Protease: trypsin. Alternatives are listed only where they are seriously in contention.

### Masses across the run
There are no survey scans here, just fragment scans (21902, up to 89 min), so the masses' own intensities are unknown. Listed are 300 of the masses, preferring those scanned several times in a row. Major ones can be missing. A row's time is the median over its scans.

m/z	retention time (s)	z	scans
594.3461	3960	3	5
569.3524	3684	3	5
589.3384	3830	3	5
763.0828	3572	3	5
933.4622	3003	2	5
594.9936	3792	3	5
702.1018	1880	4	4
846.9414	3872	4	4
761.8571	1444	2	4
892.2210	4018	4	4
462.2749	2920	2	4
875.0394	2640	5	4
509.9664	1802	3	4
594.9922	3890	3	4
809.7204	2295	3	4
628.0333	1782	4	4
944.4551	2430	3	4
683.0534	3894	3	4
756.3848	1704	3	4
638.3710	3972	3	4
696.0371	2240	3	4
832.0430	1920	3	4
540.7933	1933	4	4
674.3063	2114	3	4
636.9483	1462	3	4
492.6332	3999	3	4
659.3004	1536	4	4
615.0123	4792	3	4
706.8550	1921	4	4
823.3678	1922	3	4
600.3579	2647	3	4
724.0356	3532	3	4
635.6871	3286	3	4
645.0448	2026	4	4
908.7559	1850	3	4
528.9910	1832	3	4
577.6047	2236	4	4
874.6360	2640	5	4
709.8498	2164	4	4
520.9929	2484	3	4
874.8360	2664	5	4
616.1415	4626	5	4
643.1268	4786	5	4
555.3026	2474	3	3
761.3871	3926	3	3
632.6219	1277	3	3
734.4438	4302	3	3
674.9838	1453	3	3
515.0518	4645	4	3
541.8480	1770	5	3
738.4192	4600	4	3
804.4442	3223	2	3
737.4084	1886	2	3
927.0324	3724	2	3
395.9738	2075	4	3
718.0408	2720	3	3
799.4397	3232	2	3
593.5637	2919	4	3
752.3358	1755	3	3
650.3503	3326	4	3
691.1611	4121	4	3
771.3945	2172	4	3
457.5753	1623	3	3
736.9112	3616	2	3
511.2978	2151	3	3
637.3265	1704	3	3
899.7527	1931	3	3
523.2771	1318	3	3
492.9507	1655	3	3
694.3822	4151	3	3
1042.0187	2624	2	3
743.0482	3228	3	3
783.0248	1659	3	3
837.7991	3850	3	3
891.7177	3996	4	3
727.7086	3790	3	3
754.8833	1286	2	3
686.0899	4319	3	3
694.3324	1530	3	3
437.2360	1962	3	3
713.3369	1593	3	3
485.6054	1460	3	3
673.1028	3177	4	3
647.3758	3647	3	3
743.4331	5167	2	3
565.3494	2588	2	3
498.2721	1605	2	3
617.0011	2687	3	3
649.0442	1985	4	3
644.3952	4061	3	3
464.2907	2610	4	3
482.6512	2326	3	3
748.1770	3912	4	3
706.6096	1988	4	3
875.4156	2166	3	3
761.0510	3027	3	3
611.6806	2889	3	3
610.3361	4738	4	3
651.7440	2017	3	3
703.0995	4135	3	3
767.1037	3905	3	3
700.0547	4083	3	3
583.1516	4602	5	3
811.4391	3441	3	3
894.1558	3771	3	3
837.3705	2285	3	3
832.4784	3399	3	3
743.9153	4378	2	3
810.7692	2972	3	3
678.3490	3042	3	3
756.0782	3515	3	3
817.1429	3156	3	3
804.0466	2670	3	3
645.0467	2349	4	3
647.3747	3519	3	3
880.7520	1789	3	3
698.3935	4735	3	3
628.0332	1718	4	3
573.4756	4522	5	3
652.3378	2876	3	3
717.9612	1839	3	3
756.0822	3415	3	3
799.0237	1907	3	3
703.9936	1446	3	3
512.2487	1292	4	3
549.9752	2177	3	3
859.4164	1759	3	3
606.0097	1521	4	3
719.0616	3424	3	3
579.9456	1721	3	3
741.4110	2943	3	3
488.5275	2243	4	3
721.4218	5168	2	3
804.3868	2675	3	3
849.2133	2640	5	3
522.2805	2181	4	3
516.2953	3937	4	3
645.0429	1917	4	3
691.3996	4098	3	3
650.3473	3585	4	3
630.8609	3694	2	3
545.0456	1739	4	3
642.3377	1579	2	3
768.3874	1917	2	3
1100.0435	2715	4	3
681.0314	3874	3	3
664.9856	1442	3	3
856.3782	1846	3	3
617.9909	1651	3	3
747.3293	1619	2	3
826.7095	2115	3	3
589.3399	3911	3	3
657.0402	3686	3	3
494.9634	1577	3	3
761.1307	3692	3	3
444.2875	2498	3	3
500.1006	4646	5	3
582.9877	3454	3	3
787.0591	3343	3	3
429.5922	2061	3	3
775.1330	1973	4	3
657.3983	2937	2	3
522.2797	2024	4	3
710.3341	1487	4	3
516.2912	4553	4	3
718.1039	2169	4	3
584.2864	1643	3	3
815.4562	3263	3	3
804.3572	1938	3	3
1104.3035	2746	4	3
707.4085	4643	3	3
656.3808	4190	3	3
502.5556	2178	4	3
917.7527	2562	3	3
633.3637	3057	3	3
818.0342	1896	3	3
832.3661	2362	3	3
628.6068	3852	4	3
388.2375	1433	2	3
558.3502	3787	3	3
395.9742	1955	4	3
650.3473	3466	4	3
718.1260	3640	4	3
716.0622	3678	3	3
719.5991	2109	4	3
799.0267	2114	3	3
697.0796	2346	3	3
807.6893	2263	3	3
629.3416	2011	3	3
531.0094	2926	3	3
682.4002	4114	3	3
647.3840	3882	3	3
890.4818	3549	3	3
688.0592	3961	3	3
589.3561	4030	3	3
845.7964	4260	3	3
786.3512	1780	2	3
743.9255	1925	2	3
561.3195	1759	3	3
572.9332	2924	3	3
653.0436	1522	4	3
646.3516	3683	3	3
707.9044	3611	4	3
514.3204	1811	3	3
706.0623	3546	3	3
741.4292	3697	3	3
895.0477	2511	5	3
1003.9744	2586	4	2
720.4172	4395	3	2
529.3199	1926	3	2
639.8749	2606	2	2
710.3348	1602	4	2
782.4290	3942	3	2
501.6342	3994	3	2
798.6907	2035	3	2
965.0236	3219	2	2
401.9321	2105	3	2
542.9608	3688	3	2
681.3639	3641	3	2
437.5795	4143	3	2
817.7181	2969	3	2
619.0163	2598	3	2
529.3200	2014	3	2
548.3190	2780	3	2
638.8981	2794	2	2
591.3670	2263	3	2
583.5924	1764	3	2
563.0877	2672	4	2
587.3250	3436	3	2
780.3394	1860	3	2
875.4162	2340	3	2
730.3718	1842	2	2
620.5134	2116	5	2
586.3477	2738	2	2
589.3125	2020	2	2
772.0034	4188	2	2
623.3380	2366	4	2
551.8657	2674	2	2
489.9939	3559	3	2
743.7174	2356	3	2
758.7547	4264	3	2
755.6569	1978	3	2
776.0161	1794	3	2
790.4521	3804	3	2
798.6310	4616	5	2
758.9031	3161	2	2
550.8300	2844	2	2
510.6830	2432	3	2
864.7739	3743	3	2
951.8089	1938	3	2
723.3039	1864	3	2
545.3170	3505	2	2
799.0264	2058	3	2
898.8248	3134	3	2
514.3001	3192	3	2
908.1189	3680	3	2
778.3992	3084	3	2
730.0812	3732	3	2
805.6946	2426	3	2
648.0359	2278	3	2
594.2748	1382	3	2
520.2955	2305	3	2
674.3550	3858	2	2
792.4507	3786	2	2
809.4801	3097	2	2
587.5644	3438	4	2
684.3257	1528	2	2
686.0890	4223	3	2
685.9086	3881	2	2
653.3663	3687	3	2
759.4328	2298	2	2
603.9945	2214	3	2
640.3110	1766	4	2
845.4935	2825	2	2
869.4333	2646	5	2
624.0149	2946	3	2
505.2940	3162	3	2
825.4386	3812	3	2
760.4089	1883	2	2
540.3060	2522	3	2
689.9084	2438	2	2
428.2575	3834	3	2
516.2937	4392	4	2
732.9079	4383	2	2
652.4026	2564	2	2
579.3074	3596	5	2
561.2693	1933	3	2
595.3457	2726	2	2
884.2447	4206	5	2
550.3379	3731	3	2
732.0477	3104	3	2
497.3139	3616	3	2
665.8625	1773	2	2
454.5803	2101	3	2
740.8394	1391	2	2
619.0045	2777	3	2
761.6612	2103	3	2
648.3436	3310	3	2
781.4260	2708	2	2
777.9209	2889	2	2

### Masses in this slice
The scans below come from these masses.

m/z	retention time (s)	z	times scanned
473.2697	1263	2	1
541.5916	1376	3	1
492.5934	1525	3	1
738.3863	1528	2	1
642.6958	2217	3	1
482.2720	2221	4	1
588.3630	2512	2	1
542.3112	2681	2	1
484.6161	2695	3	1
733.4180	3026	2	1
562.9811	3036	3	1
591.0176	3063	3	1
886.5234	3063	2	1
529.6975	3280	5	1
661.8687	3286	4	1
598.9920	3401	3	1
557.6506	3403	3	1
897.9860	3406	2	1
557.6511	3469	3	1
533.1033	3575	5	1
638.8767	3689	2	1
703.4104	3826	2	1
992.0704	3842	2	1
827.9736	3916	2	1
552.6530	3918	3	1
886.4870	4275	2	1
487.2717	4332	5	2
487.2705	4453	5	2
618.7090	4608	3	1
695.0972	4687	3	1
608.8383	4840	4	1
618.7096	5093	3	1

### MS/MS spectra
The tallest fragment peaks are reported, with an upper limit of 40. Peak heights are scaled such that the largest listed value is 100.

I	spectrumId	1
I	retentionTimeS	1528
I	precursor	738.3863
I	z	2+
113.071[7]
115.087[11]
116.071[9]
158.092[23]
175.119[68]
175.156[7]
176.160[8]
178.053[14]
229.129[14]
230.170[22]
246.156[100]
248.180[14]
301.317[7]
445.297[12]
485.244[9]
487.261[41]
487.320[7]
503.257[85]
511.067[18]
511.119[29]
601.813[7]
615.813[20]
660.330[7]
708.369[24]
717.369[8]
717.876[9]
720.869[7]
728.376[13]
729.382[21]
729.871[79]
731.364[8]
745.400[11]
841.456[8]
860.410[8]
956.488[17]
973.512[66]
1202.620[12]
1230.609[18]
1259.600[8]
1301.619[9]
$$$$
First choice: (+229.16)-TREELDQEAR (0.99)
Labelled peaks:
y1-NH3	158.092
y1	175.119
y2-NH3	229.129
cleaved tag	230.170
y2	246.156
y4-H2O	485.244
b6(2+)	487.261
b2	487.320
y4	503.257
b8(2+)	615.813
b4-NH3	728.376
precursor-H2O(2+)	729.382
precursor-NH3(2+)	729.871
y6	731.364
b4	745.400
b5-NH3	841.456
y7	860.410
b6-NH3	956.488
b6	973.512
a8	1202.620
b8	1230.609

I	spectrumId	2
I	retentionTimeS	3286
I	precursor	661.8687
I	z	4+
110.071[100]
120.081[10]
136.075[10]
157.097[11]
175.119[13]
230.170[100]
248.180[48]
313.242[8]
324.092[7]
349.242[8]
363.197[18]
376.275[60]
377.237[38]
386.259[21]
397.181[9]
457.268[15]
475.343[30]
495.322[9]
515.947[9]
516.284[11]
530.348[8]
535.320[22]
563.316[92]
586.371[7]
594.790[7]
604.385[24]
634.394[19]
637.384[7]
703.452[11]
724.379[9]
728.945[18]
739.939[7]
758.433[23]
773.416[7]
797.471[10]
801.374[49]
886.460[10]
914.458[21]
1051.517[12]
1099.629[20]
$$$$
First choice: (+229.16)-C(+57.02)GSLGN(-17.03)IHHK(+229.16)PGGGQVEVK(+229.16) (0.70)
Labelled peaks:
immonium H	110.071
cleaved tag	230.170
y1	376.275
int PGGGQ	397.181
y2	475.343
int HK(+229.16)	495.322
b10(3+)	515.947
b10(3+)+i	516.284
y3-H2O	586.371
b9(2+)	594.790
y3	604.385
y4	703.452
y10(2+)	728.945
b10(2+)	773.416
y11(2+)	797.471
b6	801.374
a7	886.460
b7	914.458
b8	1051.517
y9	1099.629

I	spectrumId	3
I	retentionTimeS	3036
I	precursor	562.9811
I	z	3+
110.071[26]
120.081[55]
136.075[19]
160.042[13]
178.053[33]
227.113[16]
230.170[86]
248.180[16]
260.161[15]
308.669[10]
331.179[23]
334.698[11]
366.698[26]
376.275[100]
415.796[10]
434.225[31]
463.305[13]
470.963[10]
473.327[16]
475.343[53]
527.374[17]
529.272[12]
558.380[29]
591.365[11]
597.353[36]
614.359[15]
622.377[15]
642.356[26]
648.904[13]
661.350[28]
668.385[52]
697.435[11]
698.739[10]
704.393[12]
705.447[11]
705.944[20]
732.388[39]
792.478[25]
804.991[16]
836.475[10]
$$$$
First choice: (+229.16)-GM(+15.99)INAVSFM(+15.99)VK(+229.16) (0.99)
Labelled peaks:
immonium F	120.081
cleaved tag	230.170
y1	376.275
b2	434.225
y2	475.343
y3-CH4SO	558.380
b4-CH4SO	597.353
y3	622.377
b4	661.350
b5-CH4SO	668.385
a5	704.393
y4-CH4SO	705.447
b5	732.388
y5-CH4SO	792.478

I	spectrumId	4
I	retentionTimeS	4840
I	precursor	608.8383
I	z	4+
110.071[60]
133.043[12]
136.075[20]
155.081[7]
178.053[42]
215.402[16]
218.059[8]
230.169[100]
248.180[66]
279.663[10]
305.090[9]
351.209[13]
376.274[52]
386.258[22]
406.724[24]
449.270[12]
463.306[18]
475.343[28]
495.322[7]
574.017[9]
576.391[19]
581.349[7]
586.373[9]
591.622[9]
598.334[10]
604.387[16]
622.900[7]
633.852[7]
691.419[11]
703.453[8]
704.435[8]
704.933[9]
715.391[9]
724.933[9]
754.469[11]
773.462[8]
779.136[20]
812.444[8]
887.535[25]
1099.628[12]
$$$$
First choice: C(+57.02)GSLGNIHHK(+229.16)PGGGQVEVK(+229.16) (0.90)
Labelled peaks:
immonium H	110.071
a1	133.043
b2	218.059
cleaved tag	230.169
b3	305.090
y1	376.274
y2	475.343
y3-H2O	586.373
y3	604.387
y4	703.453
y9	1099.628

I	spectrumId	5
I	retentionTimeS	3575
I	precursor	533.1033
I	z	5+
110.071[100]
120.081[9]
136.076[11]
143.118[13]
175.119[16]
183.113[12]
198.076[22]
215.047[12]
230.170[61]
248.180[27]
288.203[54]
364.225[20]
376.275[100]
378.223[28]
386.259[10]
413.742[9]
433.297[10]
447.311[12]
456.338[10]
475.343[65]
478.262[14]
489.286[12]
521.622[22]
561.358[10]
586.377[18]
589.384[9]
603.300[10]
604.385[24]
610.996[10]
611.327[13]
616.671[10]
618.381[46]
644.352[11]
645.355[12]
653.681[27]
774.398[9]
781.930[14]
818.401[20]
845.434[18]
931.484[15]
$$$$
Relative to scan 4, the neutral mass is about 229.16 Da heavier. The peaks in common include that scan's y1, y2 and y3.
First choice: (+229.16)-C(+57.02)GSLGNIHHK(+229.16)PGGGQVEVK(+229.16) (0.99)
Labelled peaks:
immonium H	110.071
cleaved tag	230.170
y1	376.275
y2	475.343
b10(3+)	521.622
y3-H2O	586.377
b9(2+)	603.300
y3	604.385
b14(3+)	610.996
b14(3+)+i	611.327
b15(3+)	653.681
b10(2+)	781.930
b6	818.401
b7	931.484

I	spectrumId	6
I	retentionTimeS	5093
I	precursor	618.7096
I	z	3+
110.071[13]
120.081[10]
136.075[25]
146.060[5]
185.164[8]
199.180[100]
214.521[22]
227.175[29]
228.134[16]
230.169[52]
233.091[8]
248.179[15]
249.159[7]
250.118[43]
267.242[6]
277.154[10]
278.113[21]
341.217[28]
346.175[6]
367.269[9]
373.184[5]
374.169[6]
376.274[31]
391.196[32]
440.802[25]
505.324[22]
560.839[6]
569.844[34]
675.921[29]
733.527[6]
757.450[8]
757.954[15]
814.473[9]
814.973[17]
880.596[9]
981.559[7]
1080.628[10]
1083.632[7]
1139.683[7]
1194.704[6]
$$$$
First choice: LINYLVEEFK(+229.16)K(+229.16) (0.99)
Labelled peaks:
immonium F	120.081
immonium Y	136.075
a2	199.180
b2	227.175
int IN	228.134
cleaved tag	230.169
int YL-CO	249.159
int NY-CO	250.118
int YL	277.154
int NY	278.113
b3	341.217
y2(2+)	367.269
y1	376.274
int INY	391.196
y3(2+)	440.802
y4(2+)	505.324
y5-H2O(2+)	560.839
y5(2+)	569.844
y7(2+)	675.921
y2	733.527
y8(2+)	757.450
y8(2+)+i	757.954
y9(2+)	814.473
y9(2+)+i	814.973
y3	880.596

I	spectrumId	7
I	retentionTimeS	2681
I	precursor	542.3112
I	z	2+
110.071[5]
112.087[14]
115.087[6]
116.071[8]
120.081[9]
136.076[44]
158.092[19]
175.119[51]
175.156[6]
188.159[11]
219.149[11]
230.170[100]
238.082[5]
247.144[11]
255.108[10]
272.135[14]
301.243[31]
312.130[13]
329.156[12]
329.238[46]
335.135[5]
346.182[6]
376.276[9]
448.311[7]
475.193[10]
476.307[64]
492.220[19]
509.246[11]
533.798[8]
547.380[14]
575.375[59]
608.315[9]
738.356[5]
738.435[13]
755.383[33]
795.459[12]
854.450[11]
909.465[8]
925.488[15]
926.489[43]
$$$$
First choice: (+229.16)-VFVYGNR (0.99)
Labelled peaks:
immonium R-NH3	112.087
immonium F	120.081
immonium Y	136.076
y1-NH3	158.092
y1	175.119
int FV-CO	219.149
cleaved tag	230.170
int FV	247.144
y2-NH3	272.135
a1	301.243
y3-NH3	329.156
b1	329.238
int YGN	335.135
y3	346.182
a2	448.311
b2	476.307
y4-NH3	492.220
y4	509.246
precursor-NH3(2+)	533.798
a3	547.380
b3	575.375
y5	608.315
y6-NH3	738.356
b4	738.435
y6	755.383
b5	795.459

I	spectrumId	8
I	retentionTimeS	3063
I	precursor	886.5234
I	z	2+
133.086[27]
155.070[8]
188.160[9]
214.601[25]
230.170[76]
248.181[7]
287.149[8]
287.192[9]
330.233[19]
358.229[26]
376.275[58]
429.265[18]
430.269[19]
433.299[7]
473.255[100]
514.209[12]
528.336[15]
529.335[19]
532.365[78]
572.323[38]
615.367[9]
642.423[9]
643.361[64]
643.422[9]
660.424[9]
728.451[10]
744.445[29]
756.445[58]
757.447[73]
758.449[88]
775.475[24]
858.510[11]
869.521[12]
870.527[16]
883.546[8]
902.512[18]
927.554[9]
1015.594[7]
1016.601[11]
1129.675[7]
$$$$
First choice: (+229.16)-GADVALIGTPDGVK(+229.16) selected as M+1 (0.99)
Labelled peaks:
cleaved tag	230.170
b1	287.192
a2	330.233
b2	358.229
y1	376.275
b3	473.255
y3	532.365
b4	572.323
a5	615.367
b5	643.361
a6	728.451
y5	744.445
b6	756.445
b6+i	757.447
b7	869.521
b7+i	870.527
y7	902.512
y8	1015.594
y8+i	1016.601

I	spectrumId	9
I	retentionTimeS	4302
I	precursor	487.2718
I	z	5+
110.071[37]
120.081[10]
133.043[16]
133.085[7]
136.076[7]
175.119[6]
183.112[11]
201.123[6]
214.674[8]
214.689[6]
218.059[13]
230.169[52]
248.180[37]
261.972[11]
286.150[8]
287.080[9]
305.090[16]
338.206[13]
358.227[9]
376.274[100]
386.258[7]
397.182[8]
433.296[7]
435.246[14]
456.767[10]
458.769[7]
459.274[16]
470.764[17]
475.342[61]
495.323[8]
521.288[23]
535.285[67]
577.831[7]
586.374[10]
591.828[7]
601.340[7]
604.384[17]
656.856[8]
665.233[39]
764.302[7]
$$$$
The same neutral mass as scan 4, in a different charge state, but 9 min earlier. Shared peaks include scan 4's b2, b3, y1, y2 and y3.
First choice: C(+57.02)GSLGNIHHK(+229.16)PGGGQVEVK(+229.16) (0.90)
Labelled peaks:
immonium H	110.071
a1	133.043
b2	218.059
cleaved tag	230.169
b3-H2O	287.080
b3	305.090
y1	376.274
int PGGGQ	397.182
y2	475.342
y3-H2O	586.374
y3	604.384

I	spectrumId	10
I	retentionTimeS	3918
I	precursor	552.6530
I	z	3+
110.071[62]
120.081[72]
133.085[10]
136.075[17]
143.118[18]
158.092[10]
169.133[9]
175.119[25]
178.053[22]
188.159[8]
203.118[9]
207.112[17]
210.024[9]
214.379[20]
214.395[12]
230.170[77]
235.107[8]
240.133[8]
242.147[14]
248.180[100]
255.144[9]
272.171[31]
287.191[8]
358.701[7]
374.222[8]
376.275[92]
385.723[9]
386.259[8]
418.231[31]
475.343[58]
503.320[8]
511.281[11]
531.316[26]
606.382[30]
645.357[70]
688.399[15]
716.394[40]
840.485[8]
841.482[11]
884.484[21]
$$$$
First choice: (+229.16)-GMINAVSFMVK(+229.16) selected as M+1 (0.99)
Labelled peaks:
immonium F	120.081
int SF-CO	207.112
cleaved tag	230.170
int SF	235.107
b1	287.191
y1	376.275
b2	418.231
y2	475.343
a3	503.320
b3	531.316
y3	606.382
b4	645.357
a5	688.399
b5	716.394
y5	840.485
y5+i	841.482
b7-H2O	884.484

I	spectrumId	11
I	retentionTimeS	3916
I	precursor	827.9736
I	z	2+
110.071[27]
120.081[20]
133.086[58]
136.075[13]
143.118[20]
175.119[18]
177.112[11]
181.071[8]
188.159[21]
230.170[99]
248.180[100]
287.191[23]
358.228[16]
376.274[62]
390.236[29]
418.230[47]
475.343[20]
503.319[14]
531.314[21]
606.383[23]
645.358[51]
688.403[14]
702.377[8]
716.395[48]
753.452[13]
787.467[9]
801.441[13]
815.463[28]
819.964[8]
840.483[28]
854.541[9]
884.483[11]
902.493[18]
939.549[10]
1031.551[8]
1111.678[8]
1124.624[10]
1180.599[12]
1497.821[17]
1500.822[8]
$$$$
First choice: (+229.16)-GMINAVSFMVK(+229.16) (0.99)
Labelled peaks:
immonium F	120.081
cleaved tag	230.170
b1	287.191
y1	376.274
a2	390.236
b2	418.230
y2	475.343
a3	503.319
b3	531.314
y3	606.383
b4	645.358
a5	688.403
b5	716.395
y4	753.452
a6	787.467
b6	815.463
y5	840.483
b7-H2O	884.483
b7	902.493
y6	939.549
b8-H2O	1031.551
y8	1124.624
b9	1180.599

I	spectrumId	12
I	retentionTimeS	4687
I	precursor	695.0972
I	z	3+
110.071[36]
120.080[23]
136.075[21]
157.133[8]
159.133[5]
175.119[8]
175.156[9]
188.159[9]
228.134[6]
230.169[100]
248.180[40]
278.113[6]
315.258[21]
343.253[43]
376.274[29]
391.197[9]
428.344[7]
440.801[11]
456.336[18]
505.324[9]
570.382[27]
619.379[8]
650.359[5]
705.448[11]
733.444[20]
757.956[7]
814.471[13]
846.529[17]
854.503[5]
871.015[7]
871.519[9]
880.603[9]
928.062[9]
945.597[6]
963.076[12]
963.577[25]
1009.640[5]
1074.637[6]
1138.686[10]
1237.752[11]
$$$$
Relative to scan 6, the neutral mass is about 229.16 Da heavier. Shared peaks include that scan's y1, y3, y3(2+), y4(2+) and y9(2+). Moved by the same mass: that scan's b2 to 456.336, b3 to 570.382.
First choice: (+229.16)-LINYLVEEFK(+229.16)K(+229.16) (0.99)
Labelled peaks:
immonium F	120.080
immonium Y	136.075
int IN	228.134
cleaved tag	230.169
int NY	278.113
a1	315.258
b1	343.253
y1	376.274
int INY	391.197
a2	428.344
y3(2+)	440.801
b2	456.336
y4(2+)	505.324
b3	570.382
y6(2+)	619.379
a4	705.448
b4	733.444
y9(2+)	814.471
b5	846.529
b10(2+)	854.503
y10(2+)	871.015
y10(2+)+i	871.519
y3	880.603
b6	945.597
y4	1009.640
b7	1074.637
y5	1138.686
y6	1237.752

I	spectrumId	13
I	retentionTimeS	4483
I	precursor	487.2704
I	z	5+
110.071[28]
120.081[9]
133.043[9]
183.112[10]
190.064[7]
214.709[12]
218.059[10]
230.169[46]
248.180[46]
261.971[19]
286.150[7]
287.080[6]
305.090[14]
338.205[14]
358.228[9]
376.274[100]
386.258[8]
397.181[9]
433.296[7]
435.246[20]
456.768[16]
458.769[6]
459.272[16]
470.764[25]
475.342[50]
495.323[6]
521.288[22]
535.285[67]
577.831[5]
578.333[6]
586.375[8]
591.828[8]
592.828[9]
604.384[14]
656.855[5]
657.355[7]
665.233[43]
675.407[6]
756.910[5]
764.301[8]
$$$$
The same precursor as scan 9, but 3 min later. The peaks in common include scan 9's b2, b3, y1, y2 and y3.
First choice: C(+57.02)GSLGNIHHK(+229.16)PGGGQVEVK(+229.16) (0.90)
Labelled peaks:
immonium H	110.071
a1	133.043
a2	190.064
b2	218.059
cleaved tag	230.169
b3-H2O	287.080
b3	305.090
y1	376.274
int PGGGQ	397.181
y2	475.342
y3-H2O	586.375
y3	604.384

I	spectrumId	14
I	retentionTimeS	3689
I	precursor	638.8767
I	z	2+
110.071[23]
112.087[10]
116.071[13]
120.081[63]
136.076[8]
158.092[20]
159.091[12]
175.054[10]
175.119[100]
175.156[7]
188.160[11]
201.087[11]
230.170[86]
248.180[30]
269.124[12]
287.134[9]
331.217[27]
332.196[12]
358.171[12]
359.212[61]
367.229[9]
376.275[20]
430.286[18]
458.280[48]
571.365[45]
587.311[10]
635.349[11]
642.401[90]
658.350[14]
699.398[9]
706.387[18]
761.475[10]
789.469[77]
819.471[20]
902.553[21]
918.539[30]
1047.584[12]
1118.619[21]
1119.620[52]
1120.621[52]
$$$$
First choice: (+229.16)-EVIAFLAER (0.99)
Labelled peaks:
immonium R-NH3	112.087
immonium F	120.081
y1-NH3	158.092
y1	175.119
int AE	201.087
cleaved tag	230.170
y2-NH3	287.134
a1	331.217
int IAF	332.196
y3-NH3	358.171
b1	359.212
a2	430.286
b2	458.280
b3	571.365
y5	635.349
b4	642.401
y6	706.387
a5	761.475
b5	789.469
y7	819.471
b6	902.553
y8	918.539

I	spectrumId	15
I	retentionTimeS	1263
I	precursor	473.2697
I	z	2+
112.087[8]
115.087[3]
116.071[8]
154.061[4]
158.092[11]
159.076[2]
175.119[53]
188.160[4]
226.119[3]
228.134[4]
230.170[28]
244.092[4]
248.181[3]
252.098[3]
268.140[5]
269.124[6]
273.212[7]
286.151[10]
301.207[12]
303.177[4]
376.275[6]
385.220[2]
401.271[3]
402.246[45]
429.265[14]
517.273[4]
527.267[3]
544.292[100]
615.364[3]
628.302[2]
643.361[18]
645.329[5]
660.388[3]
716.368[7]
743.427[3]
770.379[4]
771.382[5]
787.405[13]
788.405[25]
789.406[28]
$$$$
First choice: (+229.16)-AQDVAGR (0.98)
Labelled peaks:
immonium R-NH3	112.087
y1-NH3	158.092
y1	175.119
int VAG	228.134
cleaved tag	230.170
int QD	244.092
a1	273.212
y3-NH3	286.151
b1	301.207
y3	303.177
y4-NH3	385.220
a2	401.271
y4	402.246
b2	429.265
y5	517.273
b3-NH3	527.267
b3	544.292
a4	615.364
y6-NH3	628.302
b4	643.361
y6	645.329

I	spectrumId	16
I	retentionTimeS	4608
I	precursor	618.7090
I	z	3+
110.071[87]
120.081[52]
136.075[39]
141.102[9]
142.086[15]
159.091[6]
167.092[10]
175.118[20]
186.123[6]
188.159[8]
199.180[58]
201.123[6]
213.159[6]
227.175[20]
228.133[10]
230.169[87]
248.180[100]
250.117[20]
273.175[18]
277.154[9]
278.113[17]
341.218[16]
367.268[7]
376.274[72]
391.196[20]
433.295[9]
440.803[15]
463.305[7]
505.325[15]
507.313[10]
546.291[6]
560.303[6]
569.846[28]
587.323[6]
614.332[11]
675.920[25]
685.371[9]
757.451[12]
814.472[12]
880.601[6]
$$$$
Same precursor as scan 6, but 8 min earlier. The peaks in common include that scan's y2(2+), y3, y3(2+), y4(2+), y5(2+), y7(2+), y8(2+) and y9(2+).
First choice: LINYLVEEFK(+229.16)K(+229.16) (0.99)
Labelled peaks:
immonium F	120.081
immonium Y	136.075
a2	199.180
int LV	213.159
b2	227.175
int IN	228.133
cleaved tag	230.169
int NY-CO	250.117
int YL	277.154
int NY	278.113
b3	341.218
y2(2+)	367.268
y1	376.274
int INY	391.196
y3(2+)	440.803
y4(2+)	505.325
y5(2+)	569.846
y7(2+)	675.920
y8(2+)	757.451
y9(2+)	814.472
y3	880.601

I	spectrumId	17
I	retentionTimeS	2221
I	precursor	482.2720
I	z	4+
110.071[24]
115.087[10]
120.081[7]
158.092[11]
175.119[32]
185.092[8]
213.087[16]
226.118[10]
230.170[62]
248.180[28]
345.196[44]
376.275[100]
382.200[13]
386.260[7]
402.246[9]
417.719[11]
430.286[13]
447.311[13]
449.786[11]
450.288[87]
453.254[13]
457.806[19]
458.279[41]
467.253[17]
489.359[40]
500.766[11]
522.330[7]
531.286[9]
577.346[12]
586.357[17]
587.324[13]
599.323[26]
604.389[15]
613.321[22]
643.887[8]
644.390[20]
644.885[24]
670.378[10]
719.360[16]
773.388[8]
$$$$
First choice: (+229.16)-DIEGEARPQPDIK(+229.16) (0.99)
Labelled peaks:
cleaved tag	230.170
b1	345.196
y1	376.275
a2	430.286
int ARPQ	453.254
b2	458.279
y2	489.359
b7(2+)	500.766
y8(2+)	577.346
b3	587.324
y3	604.389
b9(2+)	613.321
y10(2+)	670.378
b11(2+)	719.360
b5	773.388

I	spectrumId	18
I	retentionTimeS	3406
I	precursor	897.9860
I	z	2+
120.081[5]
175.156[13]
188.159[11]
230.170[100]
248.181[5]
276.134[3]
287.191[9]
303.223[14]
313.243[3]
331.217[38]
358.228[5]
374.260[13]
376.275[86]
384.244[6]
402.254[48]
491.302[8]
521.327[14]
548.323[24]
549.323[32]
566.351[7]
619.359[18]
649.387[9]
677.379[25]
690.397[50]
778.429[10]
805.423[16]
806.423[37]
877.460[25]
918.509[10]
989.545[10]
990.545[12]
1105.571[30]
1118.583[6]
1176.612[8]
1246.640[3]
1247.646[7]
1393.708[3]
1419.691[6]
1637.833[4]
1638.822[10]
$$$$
First choice: (+229.16)-TAFQEALDAAGDK(+229.16) (0.99)
Labelled peaks:
immonium F	120.081
cleaved tag	230.170
int FQ	276.134
a1	303.223
b1	331.217
a2	374.260
y1	376.275
b2-H2O	384.244
b2	402.254
y2	491.302
a3	521.327
y3	548.323
b3	549.323
y4	619.359
a4	649.387
b4	677.379
y5	690.397
a5	778.429
y6	805.423
b5	806.423
b6	877.460
y7	918.509
y8	989.545
b7	990.545
b8	1105.571
y9	1118.583
b9	1176.612
y10	1246.640
b10	1247.646
y11	1393.708
b12	1419.691

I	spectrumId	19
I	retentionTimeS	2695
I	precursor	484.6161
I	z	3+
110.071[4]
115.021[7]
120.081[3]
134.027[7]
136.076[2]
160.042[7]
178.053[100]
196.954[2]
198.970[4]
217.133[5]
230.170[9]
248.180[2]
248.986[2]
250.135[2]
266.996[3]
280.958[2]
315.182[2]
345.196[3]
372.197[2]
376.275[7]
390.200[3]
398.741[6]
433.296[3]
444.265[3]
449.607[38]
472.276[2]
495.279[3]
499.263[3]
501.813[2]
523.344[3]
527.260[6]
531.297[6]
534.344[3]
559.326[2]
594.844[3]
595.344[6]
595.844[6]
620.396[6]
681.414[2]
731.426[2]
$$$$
First choice: none found

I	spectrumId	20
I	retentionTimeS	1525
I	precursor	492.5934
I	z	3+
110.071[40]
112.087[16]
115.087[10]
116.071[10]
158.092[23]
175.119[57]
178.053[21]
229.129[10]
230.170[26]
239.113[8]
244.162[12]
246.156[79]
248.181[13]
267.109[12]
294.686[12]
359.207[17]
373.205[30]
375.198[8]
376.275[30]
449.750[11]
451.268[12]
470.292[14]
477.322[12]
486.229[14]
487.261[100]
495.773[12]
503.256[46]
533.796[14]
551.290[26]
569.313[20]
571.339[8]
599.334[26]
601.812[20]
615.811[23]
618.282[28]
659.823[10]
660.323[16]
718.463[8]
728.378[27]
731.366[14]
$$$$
Same neutral mass as scan 1, in a different charge state and at about the same time. Recurring here: that scan's b6(2+), b8(2+), y1, y2, y4 and y6.
First choice: (+229.16)-TREELDQEAR (0.99)
Labelled peaks:
immonium R-NH3	112.087
y1-NH3	158.092
y1	175.119
y2-NH3	229.129
cleaved tag	230.170
b2(2+)	244.162
y2	246.156
b4(2+)	373.205
y3	375.198
b2-NH3	470.292
y4-NH3	486.229
b6(2+)	487.261
y4	503.256
b7(2+)	551.290
b3-NH3	599.334
b8(2+)	615.811
y5	618.282
b4-NH3	728.378
y6	731.366

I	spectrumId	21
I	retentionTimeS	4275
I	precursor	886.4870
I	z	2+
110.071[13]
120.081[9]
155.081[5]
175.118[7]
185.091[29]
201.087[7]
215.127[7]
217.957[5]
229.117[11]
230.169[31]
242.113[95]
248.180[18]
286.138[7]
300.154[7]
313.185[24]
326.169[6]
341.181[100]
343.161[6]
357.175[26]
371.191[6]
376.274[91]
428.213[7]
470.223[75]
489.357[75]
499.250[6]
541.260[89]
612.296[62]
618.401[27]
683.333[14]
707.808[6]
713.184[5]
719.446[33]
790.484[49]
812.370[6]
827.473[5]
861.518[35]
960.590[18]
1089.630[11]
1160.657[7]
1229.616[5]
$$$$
First choice: (+42.01)-AAGVEAAAEVAATEIK(+229.16) (0.99)
Labelled peaks:
b2	185.091
int EA	201.087
int VE	229.117
cleaved tag	230.169
b3	242.113
int GVE	286.138
int VEA	300.154
a4	313.185
b4	341.181
int EAAA	343.161
int AGVE	357.175
int VEAA	371.191
y1	376.274
b5	470.223
y2	489.357
b6	541.260
b7	612.296
y3	618.401
b8	683.333
y4	719.446
y5	790.484
b9	812.370
y6	861.518
y7	960.590
y8	1089.630
y9	1160.657

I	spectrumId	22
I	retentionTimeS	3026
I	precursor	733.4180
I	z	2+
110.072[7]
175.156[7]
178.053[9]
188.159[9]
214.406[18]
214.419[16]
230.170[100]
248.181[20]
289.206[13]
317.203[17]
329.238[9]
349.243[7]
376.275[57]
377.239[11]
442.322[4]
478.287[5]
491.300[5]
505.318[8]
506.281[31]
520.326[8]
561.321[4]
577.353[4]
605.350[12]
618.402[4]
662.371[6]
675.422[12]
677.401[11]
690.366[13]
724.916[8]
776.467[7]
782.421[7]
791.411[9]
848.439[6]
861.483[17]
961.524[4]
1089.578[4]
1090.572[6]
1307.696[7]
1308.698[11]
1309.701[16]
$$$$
First choice: (+229.16)-FEVGEGIEK(+229.16) (0.99)
Labelled peaks:
cleaved tag	230.170
a1	349.243
y1	376.275
b1	377.239
a2	478.287
y2	505.318
b2	506.281
a3	577.353
b3	605.350
y3	618.402
b4	662.371
y4	675.422
b5	791.411
b6	848.439
y6	861.483
b7	961.524
b8	1090.572

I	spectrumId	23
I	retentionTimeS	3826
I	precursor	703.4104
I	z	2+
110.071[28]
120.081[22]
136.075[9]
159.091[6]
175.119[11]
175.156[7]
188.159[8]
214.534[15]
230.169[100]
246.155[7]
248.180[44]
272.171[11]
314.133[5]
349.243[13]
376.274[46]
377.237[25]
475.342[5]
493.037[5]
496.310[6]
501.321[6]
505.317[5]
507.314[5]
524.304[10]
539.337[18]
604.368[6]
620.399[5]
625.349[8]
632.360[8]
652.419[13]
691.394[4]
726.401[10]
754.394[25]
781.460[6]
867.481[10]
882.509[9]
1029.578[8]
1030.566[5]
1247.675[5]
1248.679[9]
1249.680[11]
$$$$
First choice: (+229.16)-FFTELYK(+229.16) (0.99)
Labelled peaks:
immonium F	120.081
immonium Y	136.075
cleaved tag	230.169
a1	349.243
y1	376.274
b1	377.237
a2	496.310
b2	524.304
y2	539.337
b3	625.349
y3	652.419
a4	726.401
b4	754.394
y4	781.460
b5	867.481
y5	882.509
y6	1029.578

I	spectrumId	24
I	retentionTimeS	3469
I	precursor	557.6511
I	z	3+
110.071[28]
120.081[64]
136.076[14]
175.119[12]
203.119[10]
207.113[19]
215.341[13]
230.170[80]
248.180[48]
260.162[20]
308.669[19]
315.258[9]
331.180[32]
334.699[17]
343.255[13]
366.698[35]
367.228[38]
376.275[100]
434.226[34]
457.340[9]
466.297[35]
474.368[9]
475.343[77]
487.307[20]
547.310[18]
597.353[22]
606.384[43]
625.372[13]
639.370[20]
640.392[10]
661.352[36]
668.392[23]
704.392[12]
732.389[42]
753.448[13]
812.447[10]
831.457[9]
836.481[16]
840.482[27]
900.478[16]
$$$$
Compared with scan 3, this peptide measures about 15.99 Da lighter. Recurring here: scan 3's b2, b4, b5, y1 and y2. Shifted by that mass: that scan's y3 to 606.384.
First choice: (+229.16)-GM(+15.99)INAVSFMVK(+229.16) (0.99)
Labelled peaks:
immonium F	120.081
cleaved tag	230.170
y1	376.275
b2	434.226
y2	475.343
b3	547.310
b4-CH4SO	597.353
y3	606.384
b4	661.352
b5-CH4SO	668.392
a5	704.392
b5	732.389
y4	753.448
b6	831.457
y5	840.482
b7-H2O	900.478

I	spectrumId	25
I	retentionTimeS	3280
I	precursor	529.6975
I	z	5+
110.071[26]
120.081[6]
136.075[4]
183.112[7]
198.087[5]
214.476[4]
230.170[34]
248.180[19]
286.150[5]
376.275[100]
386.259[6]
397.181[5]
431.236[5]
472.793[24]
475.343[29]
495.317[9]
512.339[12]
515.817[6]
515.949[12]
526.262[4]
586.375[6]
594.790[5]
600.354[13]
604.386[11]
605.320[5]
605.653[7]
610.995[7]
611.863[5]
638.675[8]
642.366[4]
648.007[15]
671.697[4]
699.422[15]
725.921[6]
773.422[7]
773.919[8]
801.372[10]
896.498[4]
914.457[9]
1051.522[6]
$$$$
Compared with scan 5, the neutral mass is about 17.03 Da lighter. Recurring here: that scan's y1, y2 and y3. Shifted by that mass, divided by the ion's charge: scan 5's b6 to 801.372, b7 to 914.457, b9(2+) to 594.790, b10(2+) to 773.422, b10(3+) to 515.949.
First choice: (+229.16)-C(+57.02)GSLGN(-17.03)IHHK(+229.16)PGGGQVEVK(+229.16) (0.70)
Labelled peaks:
immonium H	110.071
cleaved tag	230.170
y1	376.275
int PGGGQ	397.181
y2	475.343
int K(+229.16)PG	512.339
b10(3+)	515.949
b8(2+)	526.262
y3-H2O	586.375
b9(2+)	594.790
y3	604.386
b14(3+)	605.320
b14(3+)+i	605.653
b15(3+)	648.007
b10(2+)	773.422
b10(2+)+i	773.919
b6	801.372
b7	914.457
b8	1051.522

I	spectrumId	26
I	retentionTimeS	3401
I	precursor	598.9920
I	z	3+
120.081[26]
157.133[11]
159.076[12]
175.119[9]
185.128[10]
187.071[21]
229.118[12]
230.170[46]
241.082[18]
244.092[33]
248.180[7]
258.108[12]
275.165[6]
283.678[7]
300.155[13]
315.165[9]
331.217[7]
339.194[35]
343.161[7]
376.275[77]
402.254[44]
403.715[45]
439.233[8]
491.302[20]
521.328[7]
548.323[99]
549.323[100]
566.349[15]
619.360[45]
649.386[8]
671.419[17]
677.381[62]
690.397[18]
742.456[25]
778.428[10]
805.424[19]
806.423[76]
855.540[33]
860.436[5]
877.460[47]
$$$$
Same neutral mass as scan 18, in a different charge state and at about the same time. Shared peaks include that scan's b5, b6, y1, y2, y3, y4, y5 and y6.
First choice: (+229.16)-TAFQEALDAAGDK(+229.16) (0.99)
Labelled peaks:
immonium F	120.081
int AL-CO	157.133
int DA-CO	159.076
int AL	185.128
int DA	187.071
int LD	229.118
cleaved tag	230.170
int AGD	244.092
int QE	258.108
int ALD	300.155
b1	331.217
y1	376.275
b2	402.254
y2	491.302
a3	521.328
y3	548.323
b3	549.323
y4	619.360
a4	649.386
b4	677.381
y5	690.397
a5	778.428
y6	805.424
b5	806.423
b6-NH3	860.436
b6	877.460

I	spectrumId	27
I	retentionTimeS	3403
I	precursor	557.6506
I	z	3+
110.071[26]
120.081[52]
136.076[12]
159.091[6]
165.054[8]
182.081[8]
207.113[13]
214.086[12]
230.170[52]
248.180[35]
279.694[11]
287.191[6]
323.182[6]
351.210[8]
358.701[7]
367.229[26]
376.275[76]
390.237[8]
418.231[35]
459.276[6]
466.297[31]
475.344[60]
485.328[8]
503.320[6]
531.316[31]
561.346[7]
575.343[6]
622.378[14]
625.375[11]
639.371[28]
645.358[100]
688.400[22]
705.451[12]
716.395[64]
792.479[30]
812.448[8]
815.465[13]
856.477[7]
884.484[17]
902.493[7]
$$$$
Against scan 3, the neutral mass is about 15.99 Da lighter. Shared peaks include that scan's y1, y2 and y3. Shifted by that mass: scan 3's b2 to 418.231, b4 to 645.358, b5 to 716.395.
First choice: (+229.16)-GMINAVSFM(+15.99)VK(+229.16) (0.99)
Labelled peaks:
immonium F	120.081
cleaved tag	230.170
b1	287.191
y1	376.275
a2	390.237
b2	418.231
y2	475.344
a3	503.320
b3	531.316
y3	622.378
b4	645.358
a5	688.400
y4-CH4SO	705.451
b5	716.395
y5-CH4SO	792.479
b6	815.465
y5	856.477
b7-H2O	884.484
b7	902.493

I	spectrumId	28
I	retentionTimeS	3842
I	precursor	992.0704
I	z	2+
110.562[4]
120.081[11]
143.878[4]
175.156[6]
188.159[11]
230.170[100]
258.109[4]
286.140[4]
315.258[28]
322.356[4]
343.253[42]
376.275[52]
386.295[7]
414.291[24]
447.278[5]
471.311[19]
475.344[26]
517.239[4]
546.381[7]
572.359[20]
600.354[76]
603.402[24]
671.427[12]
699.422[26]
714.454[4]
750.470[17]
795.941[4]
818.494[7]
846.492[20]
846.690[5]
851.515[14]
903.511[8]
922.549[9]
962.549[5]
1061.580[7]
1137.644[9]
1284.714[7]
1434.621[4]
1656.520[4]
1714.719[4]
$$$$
First choice: (+229.16)-LAGEVFGSAATFGAVK(+229.16) (0.99)
Labelled peaks:
immonium F	120.081
cleaved tag	230.170
int AGE	258.109
int GEV	286.140
a1	315.258
b1	343.253
y1	376.275
a2	386.295
b2	414.291
b3	471.311
y2	475.344
y3	546.381
a4	572.359
b4	600.354
y4	603.402
a5	671.427
b5	699.422
y5	750.470
a6	818.494
b6	846.492
y6	851.515
b7	903.511
y7	922.549
b9	1061.580
y10	1137.644
y11	1284.714

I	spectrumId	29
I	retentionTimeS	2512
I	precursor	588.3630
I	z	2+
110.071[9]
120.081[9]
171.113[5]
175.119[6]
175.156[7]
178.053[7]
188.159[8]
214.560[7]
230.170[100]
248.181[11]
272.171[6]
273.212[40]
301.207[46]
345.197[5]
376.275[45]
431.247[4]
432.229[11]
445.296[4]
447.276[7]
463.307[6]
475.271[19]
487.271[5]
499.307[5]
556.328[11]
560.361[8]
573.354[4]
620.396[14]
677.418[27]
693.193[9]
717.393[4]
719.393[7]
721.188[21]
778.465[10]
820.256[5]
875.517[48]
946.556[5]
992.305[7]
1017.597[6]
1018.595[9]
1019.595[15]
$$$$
First choice: (+229.16)-APTGPFK(+229.16) (0.99)
Labelled peaks:
immonium F	120.081
cleaved tag	230.170
a1	273.212
b1	301.207
y1	376.275
b3	499.307
b4	556.328
y3	620.396
y4	677.418
y5	778.465
y6	875.517

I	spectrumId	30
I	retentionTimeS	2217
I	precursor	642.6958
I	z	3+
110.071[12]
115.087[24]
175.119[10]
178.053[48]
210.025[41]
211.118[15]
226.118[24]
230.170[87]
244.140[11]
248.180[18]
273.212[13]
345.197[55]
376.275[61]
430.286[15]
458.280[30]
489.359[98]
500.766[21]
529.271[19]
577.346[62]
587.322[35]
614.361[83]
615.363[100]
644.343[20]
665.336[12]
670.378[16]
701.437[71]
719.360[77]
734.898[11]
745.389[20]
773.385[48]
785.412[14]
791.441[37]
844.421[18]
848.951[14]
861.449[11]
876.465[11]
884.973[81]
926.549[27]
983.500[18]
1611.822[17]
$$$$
The same neutral mass as scan 17, in a different charge state and at about the same time. The peaks in common include scan 17's b3, b5, b7(2+), b11(2+), y1, y2, y8(2+) and y10(2+).
First choice: (+229.16)-DIEGEARPQPDIK(+229.16) (0.99)
Labelled peaks:
int PQ	226.118
cleaved tag	230.170
b1	345.197
y1	376.275
a2	430.286
b2	458.280
y2	489.359
b7(2+)	500.766
y8(2+)	577.346
b3	587.322
b4	644.343
y10(2+)	670.378
y4	701.437
b11(2+)	719.360
y11(2+)	734.898
a5	745.389
b5	773.385
y12(2+)	791.441
b6	844.421
y6	926.549
b7-NH3	983.500

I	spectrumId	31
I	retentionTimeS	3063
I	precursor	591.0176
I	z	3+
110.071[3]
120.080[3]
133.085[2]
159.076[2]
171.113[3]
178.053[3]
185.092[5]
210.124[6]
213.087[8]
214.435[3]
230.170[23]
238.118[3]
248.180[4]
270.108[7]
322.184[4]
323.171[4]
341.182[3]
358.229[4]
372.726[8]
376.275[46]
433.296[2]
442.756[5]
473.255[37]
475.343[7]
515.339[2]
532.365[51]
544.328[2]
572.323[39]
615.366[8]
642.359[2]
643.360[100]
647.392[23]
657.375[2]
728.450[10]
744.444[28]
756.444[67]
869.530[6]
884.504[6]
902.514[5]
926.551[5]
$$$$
First choice: (+229.16)-GADVALIGTPDGVK(+229.16) (0.99)
Labelled peaks:
int GT	159.076
int VA	171.113
int PD-CO	185.092
int PD	213.087
cleaved tag	230.170
int PDG	270.108
b2	358.229
y5(2+)	372.726
y1	376.275
y7-H2O(2+)	442.756
b3	473.255
y2	475.343
y3-NH3	515.339
y3	532.365
a4	544.328
b4	572.323
a5	615.366
b5	643.360
y4	647.392
a6	728.450
y5	744.444
b6	756.444
b7	869.530
y7-H2O	884.504
y7	902.514
b8	926.551

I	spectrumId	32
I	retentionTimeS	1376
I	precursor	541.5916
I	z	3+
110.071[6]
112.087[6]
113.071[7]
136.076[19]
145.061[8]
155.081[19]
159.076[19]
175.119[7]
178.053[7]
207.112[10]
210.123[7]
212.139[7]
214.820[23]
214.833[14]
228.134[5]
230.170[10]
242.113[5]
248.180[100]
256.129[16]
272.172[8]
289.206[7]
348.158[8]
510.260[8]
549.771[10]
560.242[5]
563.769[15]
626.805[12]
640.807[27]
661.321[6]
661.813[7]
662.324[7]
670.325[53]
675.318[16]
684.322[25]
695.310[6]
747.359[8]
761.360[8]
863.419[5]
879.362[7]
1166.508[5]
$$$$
First choice: unassigned

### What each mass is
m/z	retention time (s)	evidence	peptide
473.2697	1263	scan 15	(+229.16)-AQDVAGR
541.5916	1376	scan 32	unknown
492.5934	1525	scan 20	(+229.16)-TREELDQEAR
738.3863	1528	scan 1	(+229.16)-TREELDQEAR
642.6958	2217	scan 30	(+229.16)-DIEGEARPQPDIK(+229.16)
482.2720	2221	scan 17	(+229.16)-DIEGEARPQPDIK(+229.16)
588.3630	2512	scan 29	(+229.16)-APTGPFK(+229.16)
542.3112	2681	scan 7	(+229.16)-VFVYGNR
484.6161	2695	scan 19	unknown
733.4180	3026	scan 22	(+229.16)-FEVGEGIEK(+229.16)
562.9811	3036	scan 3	(+229.16)-GM(+15.99)INAVSFM(+15.99)VK(+229.16)
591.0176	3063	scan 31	(+229.16)-GADVALIGTPDGVK(+229.16)
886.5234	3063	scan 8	(+229.16)-GADVALIGTPDGVK(+229.16) selected as M+1
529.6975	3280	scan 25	(+229.16)-C(+57.02)GSLGN(-17.03)IHHK(+229.16)PGGGQVEVK(+229.16) (uncertain)
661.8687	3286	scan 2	(+229.16)-C(+57.02)GSLGN(-17.03)IHHK(+229.16)PGGGQVEVK(+229.16) (uncertain)
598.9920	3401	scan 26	(+229.16)-TAFQEALDAAGDK(+229.16)
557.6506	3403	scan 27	(+229.16)-GMINAVSFM(+15.99)VK(+229.16)
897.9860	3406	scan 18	(+229.16)-TAFQEALDAAGDK(+229.16)
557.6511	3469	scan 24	(+229.16)-GM(+15.99)INAVSFMVK(+229.16)
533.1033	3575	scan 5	(+229.16)-C(+57.02)GSLGNIHHK(+229.16)PGGGQVEVK(+229.16)
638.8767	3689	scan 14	(+229.16)-EVIAFLAER
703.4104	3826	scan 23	(+229.16)-FFTELYK(+229.16)
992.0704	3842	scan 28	(+229.16)-LAGEVFGSAATFGAVK(+229.16)
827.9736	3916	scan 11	(+229.16)-GMINAVSFMVK(+229.16)
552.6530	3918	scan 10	(+229.16)-GMINAVSFMVK(+229.16) selected as M+1
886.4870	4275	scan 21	(+42.01)-AAGVEAAAEVAATEIK(+229.16)
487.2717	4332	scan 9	C(+57.02)GSLGNIHHK(+229.16)PGGGQVEVK(+229.16)
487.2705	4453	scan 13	C(+57.02)GSLGNIHHK(+229.16)PGGGQVEVK(+229.16)
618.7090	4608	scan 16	LINYLVEEFK(+229.16)K(+229.16)
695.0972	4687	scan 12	(+229.16)-LINYLVEEFK(+229.16)K(+229.16)
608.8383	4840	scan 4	C(+57.02)GSLGNIHHK(+229.16)PGGGQVEVK(+229.16)
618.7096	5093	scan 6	LINYLVEEFK(+229.16)K(+229.16)